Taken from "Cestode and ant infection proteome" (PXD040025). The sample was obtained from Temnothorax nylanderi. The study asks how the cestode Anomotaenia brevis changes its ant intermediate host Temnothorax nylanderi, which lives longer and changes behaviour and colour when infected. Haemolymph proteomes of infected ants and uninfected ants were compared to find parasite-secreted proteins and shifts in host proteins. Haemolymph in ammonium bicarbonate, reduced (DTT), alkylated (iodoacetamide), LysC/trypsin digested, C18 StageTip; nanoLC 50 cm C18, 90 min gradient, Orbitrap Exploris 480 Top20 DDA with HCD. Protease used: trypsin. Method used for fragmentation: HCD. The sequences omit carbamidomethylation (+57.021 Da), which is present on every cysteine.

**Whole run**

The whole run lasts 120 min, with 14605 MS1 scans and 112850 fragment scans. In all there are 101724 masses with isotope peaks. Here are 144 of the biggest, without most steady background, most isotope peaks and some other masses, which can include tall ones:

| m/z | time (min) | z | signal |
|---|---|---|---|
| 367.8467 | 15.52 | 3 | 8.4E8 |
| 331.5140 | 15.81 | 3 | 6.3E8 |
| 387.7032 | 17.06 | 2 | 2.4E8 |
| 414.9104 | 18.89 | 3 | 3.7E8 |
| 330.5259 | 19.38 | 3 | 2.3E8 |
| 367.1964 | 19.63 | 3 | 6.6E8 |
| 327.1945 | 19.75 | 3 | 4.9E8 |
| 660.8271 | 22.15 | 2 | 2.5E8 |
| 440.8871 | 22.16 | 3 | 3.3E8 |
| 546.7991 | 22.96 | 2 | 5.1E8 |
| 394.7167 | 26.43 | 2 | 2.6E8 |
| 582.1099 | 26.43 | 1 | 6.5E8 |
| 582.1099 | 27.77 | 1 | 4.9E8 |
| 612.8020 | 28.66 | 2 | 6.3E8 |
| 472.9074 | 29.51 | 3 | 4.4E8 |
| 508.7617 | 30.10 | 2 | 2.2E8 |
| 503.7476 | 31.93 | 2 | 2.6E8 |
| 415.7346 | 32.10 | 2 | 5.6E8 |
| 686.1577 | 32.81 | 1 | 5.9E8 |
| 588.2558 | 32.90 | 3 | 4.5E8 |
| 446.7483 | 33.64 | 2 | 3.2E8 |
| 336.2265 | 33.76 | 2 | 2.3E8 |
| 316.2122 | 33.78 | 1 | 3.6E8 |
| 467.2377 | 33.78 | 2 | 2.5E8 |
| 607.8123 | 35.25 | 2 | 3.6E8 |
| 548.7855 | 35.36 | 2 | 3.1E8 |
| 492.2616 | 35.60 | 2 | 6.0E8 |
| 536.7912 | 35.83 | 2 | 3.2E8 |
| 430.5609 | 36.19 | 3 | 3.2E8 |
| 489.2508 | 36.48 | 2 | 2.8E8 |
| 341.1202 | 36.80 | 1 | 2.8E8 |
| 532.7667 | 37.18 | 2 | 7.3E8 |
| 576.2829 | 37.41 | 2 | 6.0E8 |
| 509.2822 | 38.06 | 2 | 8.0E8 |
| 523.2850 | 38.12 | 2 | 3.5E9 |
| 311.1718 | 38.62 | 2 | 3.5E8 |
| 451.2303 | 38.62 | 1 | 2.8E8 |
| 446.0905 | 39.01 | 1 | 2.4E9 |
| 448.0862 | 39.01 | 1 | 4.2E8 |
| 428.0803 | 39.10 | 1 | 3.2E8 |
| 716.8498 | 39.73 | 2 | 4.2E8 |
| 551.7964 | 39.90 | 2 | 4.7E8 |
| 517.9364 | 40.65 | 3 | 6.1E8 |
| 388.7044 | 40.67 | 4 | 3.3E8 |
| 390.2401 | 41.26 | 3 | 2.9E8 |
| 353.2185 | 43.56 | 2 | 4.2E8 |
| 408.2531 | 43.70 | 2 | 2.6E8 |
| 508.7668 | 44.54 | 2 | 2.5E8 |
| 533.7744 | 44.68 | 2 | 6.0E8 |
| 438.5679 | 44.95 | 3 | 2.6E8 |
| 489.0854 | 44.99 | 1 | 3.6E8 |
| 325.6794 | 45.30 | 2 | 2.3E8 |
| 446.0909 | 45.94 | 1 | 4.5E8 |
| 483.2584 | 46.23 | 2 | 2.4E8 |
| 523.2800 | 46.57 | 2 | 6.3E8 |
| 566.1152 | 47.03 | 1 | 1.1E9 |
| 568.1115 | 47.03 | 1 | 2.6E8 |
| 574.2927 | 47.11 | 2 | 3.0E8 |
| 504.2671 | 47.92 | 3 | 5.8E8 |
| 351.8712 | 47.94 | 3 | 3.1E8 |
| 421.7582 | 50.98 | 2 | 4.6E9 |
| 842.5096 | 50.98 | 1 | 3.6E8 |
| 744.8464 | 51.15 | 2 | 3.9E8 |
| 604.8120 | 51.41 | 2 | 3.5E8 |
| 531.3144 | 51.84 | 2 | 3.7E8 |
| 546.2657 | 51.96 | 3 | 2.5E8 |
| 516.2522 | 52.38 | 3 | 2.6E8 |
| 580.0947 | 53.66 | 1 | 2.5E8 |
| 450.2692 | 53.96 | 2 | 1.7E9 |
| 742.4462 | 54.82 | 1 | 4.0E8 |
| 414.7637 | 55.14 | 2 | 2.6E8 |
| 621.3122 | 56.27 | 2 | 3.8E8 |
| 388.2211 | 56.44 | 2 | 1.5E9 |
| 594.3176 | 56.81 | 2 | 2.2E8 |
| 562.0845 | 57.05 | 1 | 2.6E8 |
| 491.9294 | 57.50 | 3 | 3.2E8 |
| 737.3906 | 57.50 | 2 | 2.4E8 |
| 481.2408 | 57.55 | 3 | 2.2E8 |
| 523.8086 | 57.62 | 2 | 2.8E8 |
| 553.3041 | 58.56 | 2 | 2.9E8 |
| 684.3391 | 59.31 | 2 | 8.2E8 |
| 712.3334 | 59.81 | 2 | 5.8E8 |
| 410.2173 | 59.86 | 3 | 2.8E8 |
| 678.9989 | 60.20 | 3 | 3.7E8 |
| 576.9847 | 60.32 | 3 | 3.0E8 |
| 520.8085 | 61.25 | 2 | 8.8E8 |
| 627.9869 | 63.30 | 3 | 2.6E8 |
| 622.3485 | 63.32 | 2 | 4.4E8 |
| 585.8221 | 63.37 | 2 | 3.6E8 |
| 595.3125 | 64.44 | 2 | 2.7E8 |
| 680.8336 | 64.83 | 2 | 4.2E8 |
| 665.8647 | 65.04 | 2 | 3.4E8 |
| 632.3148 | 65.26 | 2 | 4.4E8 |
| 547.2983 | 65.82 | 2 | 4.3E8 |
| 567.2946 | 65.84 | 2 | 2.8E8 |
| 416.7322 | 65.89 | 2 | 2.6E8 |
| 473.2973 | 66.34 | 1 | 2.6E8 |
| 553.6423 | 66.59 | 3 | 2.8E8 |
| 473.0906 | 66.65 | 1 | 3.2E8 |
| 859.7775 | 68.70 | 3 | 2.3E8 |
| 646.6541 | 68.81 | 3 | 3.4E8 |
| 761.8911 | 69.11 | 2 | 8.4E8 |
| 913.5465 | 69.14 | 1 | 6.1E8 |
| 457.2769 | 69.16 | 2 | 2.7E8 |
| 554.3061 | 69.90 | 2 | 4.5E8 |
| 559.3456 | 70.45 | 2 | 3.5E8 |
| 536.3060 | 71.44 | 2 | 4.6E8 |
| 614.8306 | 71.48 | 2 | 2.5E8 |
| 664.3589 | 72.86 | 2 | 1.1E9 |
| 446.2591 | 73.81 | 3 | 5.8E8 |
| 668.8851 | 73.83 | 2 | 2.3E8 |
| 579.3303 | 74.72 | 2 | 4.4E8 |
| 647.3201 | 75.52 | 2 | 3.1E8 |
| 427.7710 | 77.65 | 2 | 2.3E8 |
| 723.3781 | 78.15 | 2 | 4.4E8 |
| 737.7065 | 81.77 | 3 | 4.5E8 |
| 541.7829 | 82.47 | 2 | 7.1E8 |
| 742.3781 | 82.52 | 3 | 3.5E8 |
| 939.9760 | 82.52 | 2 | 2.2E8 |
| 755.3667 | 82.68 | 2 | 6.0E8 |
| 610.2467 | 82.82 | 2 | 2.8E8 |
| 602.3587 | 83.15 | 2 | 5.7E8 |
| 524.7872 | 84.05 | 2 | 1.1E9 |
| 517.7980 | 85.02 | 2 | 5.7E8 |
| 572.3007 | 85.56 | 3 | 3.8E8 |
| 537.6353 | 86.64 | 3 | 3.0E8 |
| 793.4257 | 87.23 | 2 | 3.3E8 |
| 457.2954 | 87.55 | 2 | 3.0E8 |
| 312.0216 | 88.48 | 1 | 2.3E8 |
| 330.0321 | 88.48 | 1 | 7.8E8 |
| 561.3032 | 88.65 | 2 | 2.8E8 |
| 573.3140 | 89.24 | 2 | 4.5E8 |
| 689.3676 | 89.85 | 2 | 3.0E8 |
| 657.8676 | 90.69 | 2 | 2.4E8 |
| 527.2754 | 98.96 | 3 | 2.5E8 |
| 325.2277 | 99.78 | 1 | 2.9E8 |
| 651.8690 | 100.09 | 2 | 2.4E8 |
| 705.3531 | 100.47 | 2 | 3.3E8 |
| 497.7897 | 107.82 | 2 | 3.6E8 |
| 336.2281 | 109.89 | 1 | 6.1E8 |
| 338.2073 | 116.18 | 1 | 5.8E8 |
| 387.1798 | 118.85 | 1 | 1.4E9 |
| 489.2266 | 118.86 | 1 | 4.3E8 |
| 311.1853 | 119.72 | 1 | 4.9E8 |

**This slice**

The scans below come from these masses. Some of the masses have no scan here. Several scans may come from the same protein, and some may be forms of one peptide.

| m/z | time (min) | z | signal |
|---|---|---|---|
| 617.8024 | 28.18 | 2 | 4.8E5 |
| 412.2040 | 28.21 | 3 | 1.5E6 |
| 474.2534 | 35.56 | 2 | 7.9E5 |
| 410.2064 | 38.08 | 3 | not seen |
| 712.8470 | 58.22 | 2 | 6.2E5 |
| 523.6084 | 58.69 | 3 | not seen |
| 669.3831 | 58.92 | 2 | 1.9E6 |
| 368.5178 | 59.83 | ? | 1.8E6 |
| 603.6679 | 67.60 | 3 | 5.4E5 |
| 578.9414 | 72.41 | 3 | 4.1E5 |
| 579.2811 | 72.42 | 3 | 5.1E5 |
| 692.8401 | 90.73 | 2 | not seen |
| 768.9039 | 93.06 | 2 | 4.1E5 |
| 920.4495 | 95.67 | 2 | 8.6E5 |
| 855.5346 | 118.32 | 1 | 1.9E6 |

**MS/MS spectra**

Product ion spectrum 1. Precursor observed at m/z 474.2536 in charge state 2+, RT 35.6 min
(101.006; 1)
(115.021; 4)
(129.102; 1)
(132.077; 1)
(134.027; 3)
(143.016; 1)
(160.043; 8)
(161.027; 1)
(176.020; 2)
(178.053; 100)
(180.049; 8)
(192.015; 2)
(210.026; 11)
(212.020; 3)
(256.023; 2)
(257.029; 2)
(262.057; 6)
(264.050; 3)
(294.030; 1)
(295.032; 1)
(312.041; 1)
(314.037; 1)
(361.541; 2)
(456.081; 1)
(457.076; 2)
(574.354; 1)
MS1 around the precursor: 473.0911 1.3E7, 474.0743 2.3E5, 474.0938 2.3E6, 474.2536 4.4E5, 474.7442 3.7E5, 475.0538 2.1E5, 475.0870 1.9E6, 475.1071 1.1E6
ID: NQMVTNLK, 0.60
Peak identities:
| m/z | ion |
|---|---|
| 129.102 | y1-H2O |
| 574.354 | y5 |

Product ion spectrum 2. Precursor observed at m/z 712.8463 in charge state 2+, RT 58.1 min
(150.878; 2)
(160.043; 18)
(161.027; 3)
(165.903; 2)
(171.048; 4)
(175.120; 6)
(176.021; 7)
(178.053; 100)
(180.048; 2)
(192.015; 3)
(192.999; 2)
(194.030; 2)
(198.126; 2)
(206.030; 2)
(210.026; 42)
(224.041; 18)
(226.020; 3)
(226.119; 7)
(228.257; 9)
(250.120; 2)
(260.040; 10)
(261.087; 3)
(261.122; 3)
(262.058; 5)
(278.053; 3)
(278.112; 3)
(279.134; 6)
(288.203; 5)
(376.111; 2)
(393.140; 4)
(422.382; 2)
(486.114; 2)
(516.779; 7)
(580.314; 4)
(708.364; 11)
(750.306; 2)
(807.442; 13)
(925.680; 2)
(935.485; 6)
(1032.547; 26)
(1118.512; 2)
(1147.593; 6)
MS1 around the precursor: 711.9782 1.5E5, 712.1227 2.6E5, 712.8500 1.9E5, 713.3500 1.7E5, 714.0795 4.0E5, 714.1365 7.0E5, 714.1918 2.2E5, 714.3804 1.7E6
ID: YNDPQVQYELR, 0.99
Peak identities:
| m/z | ion |
|---|---|
| 175.120 | y1 |
| 250.120 | a2 |
| 261.087 | b2-NH3 |
| 278.112 | b2 |
| 288.203 | y2 |
| 376.111 | b3-NH3 |
| 393.140 | b3 |
| 516.779 | y8^2 |
| 580.314 | y4 |
| 708.364 | y5 |
| 807.442 | y6 |
| 935.485 | y7 |
| 1032.547 | y8 |
| 1147.593 | y9 |

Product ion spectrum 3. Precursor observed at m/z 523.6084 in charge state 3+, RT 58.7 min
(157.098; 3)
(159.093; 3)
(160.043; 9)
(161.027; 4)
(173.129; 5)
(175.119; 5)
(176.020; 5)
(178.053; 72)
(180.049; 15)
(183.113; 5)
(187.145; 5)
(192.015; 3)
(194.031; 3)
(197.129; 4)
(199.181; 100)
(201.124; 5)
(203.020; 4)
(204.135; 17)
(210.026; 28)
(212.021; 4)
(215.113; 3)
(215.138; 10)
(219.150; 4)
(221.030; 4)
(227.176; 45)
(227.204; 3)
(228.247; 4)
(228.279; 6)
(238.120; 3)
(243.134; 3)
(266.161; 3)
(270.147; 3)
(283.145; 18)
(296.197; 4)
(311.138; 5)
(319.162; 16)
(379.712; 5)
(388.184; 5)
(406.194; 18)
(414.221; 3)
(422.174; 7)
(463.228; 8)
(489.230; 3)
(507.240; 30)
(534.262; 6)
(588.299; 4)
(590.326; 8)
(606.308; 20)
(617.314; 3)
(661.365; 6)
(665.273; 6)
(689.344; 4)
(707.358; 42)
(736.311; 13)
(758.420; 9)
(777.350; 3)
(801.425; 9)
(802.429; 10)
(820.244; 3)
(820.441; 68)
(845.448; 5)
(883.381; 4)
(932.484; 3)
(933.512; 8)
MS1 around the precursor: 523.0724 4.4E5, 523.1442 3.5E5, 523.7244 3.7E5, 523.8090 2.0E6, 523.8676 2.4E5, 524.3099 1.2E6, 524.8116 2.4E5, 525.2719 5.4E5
ID: none found

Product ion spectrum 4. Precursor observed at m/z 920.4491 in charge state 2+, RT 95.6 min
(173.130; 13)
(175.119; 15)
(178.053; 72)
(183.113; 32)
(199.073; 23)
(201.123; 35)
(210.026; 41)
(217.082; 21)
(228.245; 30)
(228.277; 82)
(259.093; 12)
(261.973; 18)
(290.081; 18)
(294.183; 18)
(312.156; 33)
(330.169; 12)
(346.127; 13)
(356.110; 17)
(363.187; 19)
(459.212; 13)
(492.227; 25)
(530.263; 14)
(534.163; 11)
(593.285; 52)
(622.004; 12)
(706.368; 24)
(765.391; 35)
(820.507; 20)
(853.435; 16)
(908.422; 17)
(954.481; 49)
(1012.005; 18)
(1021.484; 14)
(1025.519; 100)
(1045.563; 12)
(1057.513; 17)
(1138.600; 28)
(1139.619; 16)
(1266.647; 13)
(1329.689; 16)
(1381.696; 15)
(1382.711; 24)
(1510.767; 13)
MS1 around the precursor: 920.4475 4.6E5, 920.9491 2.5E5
ID: LSEEDQLATFITETDK, 0.99
Peak identities:
| m/z | ion |
|---|---|
| 173.130 | a2 |
| 183.113 | b2-H2O |
| 199.073 | int SE-H2O |
| 201.123 | b2 |
| 217.082 | int SE |
| 259.093 | int EE |
| 312.156 | b3-H2O |
| 330.169 | b3 |
| 346.127 | int SEE |
| 363.187 | y3 |
| 459.212 | b4 |
| 492.227 | y4 |
| 593.285 | y5 |
| 706.368 | y6 |
| 853.435 | y7 |
| 954.481 | y8 |
| 1025.519 | y9 |
| 1138.600 | y10 |
| 1266.647 | y11 |
| 1381.696 | y12 |
| 1382.711 | y12+i |

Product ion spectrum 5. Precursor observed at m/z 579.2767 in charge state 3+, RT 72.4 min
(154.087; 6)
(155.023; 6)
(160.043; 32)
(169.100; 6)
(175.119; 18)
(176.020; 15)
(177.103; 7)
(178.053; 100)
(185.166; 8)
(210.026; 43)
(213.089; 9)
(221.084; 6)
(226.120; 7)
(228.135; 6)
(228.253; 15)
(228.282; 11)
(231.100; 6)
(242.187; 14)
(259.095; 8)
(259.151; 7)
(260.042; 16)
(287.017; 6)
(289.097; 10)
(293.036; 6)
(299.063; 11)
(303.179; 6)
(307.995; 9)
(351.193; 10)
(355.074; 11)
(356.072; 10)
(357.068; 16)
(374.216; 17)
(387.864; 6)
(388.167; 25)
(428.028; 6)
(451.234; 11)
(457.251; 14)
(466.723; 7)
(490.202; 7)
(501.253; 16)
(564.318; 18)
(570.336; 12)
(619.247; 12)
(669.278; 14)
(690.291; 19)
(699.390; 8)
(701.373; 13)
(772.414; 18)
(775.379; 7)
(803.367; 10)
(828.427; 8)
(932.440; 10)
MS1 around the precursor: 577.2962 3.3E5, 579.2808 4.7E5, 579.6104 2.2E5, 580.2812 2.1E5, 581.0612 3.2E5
ID: RSDMEALCAHLFER via the M+1 peak, 0.99
Peak identities:
| m/z | ion |
|---|---|
| 175.119 | y1 |
| 226.120 | y3^2 |
| 351.193 | y5^2 |
| 451.234 | y3 |
| 466.723 | y7^2 |
| 490.202 | b4 |
| 564.318 | y4 |
| 619.247 | b5 |
| 690.291 | b6 |
| 701.373 | y5 |
| 772.414 | y6 |
| 775.379 | a7 |
| 803.367 | b7 |
| 932.440 | y7 |

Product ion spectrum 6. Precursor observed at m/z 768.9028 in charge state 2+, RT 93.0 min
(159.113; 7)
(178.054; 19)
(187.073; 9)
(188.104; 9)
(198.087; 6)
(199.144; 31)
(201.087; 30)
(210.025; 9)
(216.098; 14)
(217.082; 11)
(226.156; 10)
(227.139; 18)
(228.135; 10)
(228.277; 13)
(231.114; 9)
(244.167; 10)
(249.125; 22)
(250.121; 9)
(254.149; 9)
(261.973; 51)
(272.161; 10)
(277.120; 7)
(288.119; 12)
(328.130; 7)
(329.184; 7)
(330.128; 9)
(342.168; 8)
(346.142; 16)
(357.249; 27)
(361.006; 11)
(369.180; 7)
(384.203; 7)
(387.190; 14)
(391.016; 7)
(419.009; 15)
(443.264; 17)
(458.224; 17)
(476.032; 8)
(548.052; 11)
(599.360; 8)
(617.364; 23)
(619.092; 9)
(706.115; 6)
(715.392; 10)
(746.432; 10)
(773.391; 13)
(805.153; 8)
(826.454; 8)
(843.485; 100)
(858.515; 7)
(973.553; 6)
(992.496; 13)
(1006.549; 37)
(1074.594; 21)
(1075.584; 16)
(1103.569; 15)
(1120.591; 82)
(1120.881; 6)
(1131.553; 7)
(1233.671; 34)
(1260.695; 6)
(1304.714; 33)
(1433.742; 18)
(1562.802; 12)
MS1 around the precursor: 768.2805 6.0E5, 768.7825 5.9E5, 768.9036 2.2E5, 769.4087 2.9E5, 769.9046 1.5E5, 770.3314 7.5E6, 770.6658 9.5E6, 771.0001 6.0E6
ID: EFSVTDIQPYPLK, 0.85
Peak identities:
| m/z | ion |
|---|---|
| 249.125 | a2 |
| 277.120 | b2 |
| 346.142 | b3-H2O |
| 357.249 | y3 |
| 617.364 | y5 |
| 858.515 | y7 |
| 973.553 | y8 |
| 1074.594 | y9 |
| 1260.695 | y11 |

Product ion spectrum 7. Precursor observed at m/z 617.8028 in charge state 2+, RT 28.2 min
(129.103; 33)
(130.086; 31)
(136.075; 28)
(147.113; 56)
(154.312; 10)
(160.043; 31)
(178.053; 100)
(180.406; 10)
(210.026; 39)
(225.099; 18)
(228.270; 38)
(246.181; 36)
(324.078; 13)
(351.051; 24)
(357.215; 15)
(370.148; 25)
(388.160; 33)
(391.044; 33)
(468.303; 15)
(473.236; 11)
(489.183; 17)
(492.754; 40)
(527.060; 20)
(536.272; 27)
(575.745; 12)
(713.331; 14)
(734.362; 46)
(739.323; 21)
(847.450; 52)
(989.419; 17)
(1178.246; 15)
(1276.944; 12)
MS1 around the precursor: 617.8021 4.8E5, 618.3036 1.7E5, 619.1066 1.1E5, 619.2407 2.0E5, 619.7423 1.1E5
ID: YSHLTEEEVK, 0.95
Peak identities:
| m/z | ion |
|---|---|
| 129.103 | y1-H2O |
| 130.086 | y1-NH3 |
| 136.075 | imm(Y) |
| 147.113 | y1 |
| 225.099 | int SH |
| 246.181 | y2 |
| 357.215 | y3-H2O |
| 370.148 | b3-H2O |
| 388.160 | b3 |
| 489.183 | int TEEE |
| 492.754 | y8^2 |
| 536.272 | y9^2 |
| 713.331 | b6-H2O |
| 734.362 | y6 |
| 847.450 | y7 |
| 989.419 | b8 |

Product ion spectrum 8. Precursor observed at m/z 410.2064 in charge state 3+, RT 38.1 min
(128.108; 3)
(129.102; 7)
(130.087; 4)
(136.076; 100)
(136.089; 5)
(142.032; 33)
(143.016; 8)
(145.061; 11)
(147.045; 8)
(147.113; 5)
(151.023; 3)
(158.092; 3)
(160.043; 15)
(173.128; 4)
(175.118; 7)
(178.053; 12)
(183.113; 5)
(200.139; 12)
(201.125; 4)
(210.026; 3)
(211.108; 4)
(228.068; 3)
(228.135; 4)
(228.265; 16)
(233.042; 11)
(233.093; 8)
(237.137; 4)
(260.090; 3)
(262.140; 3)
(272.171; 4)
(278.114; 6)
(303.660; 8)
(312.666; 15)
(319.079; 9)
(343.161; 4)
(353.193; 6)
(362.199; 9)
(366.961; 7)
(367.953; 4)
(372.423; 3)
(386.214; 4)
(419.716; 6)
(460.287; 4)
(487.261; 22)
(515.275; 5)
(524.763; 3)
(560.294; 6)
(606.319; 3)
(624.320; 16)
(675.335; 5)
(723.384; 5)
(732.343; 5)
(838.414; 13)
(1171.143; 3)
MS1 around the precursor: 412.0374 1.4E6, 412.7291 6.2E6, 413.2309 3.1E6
ID: YNIDVHTNPR, 0.99
Peak identities:
| m/z | ion |
|---|---|
| 136.076 | imm(Y) |
| 158.092 | y1-NH3 |
| 175.118 | y1 |
| 200.139 | int NI-CO |
| 228.135 | int NI |
| 272.171 | y2 |
| 278.114 | b2 |
| 303.660 | y5-H2O^2 |
| 312.666 | y5^2 |
| 343.161 | int NID |
| 353.193 | y6-H2O^2 |
| 362.199 | y6^2 |
| 386.214 | y3 |
| 419.716 | y7^2 |
| 487.261 | y4 |
| 524.763 | y9-NH3^2 |
| 624.320 | y5 |
| 723.384 | y6 |
| 838.414 | y7 |

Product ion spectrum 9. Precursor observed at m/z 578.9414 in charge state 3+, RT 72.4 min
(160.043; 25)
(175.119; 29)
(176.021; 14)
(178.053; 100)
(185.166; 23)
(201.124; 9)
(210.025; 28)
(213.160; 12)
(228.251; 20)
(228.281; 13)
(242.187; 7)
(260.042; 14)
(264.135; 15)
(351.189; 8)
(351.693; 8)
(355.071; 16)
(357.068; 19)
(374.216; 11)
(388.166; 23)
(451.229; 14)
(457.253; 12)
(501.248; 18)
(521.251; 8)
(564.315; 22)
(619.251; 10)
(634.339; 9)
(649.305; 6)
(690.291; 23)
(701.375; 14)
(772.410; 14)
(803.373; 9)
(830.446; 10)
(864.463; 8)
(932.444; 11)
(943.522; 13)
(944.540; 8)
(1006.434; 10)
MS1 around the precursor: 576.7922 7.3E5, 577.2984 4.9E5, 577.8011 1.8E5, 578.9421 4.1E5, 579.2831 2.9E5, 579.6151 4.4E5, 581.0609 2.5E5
ID: RSDMEALCAHLFER, 0.99
Peak identities:
| m/z | ion |
|---|---|
| 175.119 | y1 |
| 351.189 | y5^2 |
| 451.229 | y3 |
| 564.315 | y4 |
| 619.251 | b5 |
| 690.291 | b6 |
| 701.375 | y5 |
| 772.410 | y6 |
| 803.373 | b7 |
| 932.444 | y7 |

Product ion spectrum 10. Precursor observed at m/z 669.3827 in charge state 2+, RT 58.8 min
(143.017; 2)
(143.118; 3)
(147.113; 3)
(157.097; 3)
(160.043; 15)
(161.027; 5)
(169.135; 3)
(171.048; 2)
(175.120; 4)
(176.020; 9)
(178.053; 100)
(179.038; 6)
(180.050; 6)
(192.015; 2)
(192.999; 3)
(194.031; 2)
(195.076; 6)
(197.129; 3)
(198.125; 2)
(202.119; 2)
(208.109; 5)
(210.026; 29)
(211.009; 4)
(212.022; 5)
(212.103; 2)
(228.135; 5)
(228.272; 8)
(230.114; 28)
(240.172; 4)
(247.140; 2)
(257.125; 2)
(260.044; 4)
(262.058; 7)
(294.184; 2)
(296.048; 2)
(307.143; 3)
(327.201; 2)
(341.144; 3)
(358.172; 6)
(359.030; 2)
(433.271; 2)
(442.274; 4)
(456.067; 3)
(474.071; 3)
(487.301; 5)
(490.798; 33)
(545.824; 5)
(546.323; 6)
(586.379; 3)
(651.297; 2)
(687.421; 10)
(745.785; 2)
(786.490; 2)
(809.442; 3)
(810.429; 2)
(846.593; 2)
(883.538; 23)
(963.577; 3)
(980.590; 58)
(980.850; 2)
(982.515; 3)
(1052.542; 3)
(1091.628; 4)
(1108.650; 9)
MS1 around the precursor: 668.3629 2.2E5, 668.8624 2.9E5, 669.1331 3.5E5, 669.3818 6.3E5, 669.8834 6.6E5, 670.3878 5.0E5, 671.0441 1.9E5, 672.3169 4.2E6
ID: TQQPPVTVAQIR, 0.99
Peak identities:
| m/z | ion |
|---|---|
| 169.135 | int PV-CO |
| 175.120 | y1 |
| 197.129 | int PV |
| 202.119 | a2 |
| 212.103 | b2-H2O |
| 230.114 | b2 |
| 257.125 | int QQ |
| 294.184 | int PPV |
| 341.144 | b3-NH3 |
| 358.172 | b3 |
| 433.271 | y8-H2O^2 |
| 442.274 | y8^2 |
| 487.301 | y4 |
| 490.798 | y9^2 |
| 545.824 | y10-H2O^2 |
| 546.323 | y10-NH3^2 |
| 687.421 | y6 |
| 786.490 | y7 |
| 883.538 | y8 |
| 963.577 | y9-NH3 |
| 980.590 | y9 |
| 1091.628 | y10-NH3 |
| 1108.650 | y10 |

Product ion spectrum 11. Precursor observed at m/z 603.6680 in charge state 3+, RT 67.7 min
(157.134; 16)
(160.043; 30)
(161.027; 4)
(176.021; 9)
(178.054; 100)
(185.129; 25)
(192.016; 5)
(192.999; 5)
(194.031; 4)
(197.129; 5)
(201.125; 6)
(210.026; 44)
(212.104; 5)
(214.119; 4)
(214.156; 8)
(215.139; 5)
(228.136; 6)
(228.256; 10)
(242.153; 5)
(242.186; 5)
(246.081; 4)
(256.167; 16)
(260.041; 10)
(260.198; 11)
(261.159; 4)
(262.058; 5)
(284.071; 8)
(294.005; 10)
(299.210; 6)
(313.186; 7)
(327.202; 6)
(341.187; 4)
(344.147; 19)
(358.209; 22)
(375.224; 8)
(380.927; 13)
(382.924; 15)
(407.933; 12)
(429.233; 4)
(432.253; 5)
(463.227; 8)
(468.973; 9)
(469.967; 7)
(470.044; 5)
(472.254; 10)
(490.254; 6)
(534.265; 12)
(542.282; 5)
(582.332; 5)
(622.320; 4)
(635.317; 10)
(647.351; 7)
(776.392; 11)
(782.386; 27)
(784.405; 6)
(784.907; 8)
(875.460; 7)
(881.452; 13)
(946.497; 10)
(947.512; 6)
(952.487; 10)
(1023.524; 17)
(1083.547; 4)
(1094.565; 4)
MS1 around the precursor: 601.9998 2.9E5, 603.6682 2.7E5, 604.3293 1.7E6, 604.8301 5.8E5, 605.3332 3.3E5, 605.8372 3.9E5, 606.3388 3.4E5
ID: LKLEEIHAVELAGGSSR, 0.90
Peak identities:
| m/z | ion |
|---|---|
| 242.186 | b2 |
| 429.233 | y9-H2O^2 |
| 432.253 | b7^2 |
| 463.227 | y5 |
| 534.265 | y6 |
| 542.282 | y11^2 |
| 647.351 | y7 |
| 776.392 | y8 |
| 784.405 | y15^2 |
| 784.907 | y15^2+i |
| 875.460 | y9 |
| 946.497 | y10 |
| 1083.547 | y11 |
Probably co-isolated: LAAAVFYNPNK, charge 2, m/z 604.33; its peaks: b2 185.129, b3 256.167, b4 327.202, y3 358.209, y4 472.254, y5 635.317, y6 782.386, y7 881.452, y8 952.487, y9 1023.524, y10 1094.565

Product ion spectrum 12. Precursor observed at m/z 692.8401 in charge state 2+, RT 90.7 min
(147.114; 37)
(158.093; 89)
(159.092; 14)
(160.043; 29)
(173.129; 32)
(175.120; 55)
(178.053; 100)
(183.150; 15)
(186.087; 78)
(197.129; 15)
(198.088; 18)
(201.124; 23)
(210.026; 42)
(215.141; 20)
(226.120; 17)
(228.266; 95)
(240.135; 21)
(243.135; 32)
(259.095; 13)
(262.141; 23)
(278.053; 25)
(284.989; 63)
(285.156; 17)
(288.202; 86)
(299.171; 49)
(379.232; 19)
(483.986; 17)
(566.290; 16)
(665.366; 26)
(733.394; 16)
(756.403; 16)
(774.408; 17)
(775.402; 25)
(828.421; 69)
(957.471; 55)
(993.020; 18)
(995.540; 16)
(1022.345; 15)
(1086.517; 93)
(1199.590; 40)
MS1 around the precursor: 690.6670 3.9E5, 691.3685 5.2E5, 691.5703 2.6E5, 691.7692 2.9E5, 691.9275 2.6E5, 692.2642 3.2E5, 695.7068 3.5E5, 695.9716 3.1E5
ID: NALEEYVYDLR, 0.99
Peak identities:
| m/z | ion |
|---|---|
| 158.093 | a2 |
| 175.120 | y1 |
| 186.087 | b2 |
| 215.141 | int LE-CO |
| 243.135 | int LE |
| 259.095 | int EE |
| 288.202 | y2 |
| 299.171 | b3 |
| 566.290 | y4 |
| 665.366 | y5 |
| 828.421 | y6 |
| 957.471 | y7 |
| 1086.517 | y8 |
| 1199.590 | y9 |

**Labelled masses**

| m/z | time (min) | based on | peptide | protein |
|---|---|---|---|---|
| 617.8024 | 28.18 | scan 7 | YSHLTEEEVK | Heat shock 70 kDa protein 4L (A0A4S2KFE1) |
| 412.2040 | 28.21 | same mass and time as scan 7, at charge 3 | YSHLTEEEVK | Heat shock 70 kDa protein 4L (A0A4S2KFE1) |
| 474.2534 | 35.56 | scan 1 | NQMVTNLK (uncertain) | Heat shock 70 kDa protein 4L (A0A4S2KFE1), if the peptide is right |
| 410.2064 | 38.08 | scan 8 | YNIDVHTNPR | Heat shock 70 kDa protein 4L (A0A4S2KFE1) |
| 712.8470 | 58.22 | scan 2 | YNDPQVQYELR | a variant or close relative of Heat shock 70 kDa protein 4L (A0A4S2KFE1) |
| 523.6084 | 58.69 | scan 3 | unknown | - |
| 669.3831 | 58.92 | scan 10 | TQQPPVTVAQIR | Heat shock 70 kDa protein 4L (A0A4S2KFE1) |
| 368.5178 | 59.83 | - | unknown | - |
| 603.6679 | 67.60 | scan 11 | LKLEEIHAVELAGGSSR | Heat shock 70 kDa protein 4L (A0A4S2KFE1) |
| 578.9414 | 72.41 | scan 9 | RSDMEALCAHLFER | Heat shock 70 kDa protein 4L (A0A4S2KFE1) |
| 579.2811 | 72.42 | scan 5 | RSDMEALCAHLFER via the M+1 peak | Heat shock 70 kDa protein 4L (A0A4S2KFE1) |
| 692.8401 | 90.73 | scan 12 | NALEEYVYDLR | Heat shock 70 kDa protein 4L (A0A4S2KFE1) |
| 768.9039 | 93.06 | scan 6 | EFSVTDIQPYPLK | Heat shock 70 kDa protein 4L (A0A4S2KFE1) |
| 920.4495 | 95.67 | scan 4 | LSEEDQLATFITETDK | Heat shock 70 kDa protein 4L (A0A4S2KFE1) |
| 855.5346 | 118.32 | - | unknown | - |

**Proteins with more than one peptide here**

- Scans 2, 4, 5, 6, 7, 8, 9, 10, 11 and 12: 9 peptides of Heat shock 70 kDa protein 4L (DBV15_04389, A0A4S2KFE1, Temnothorax longispinosus) or of its close relatives. Scan 1 may belong here too.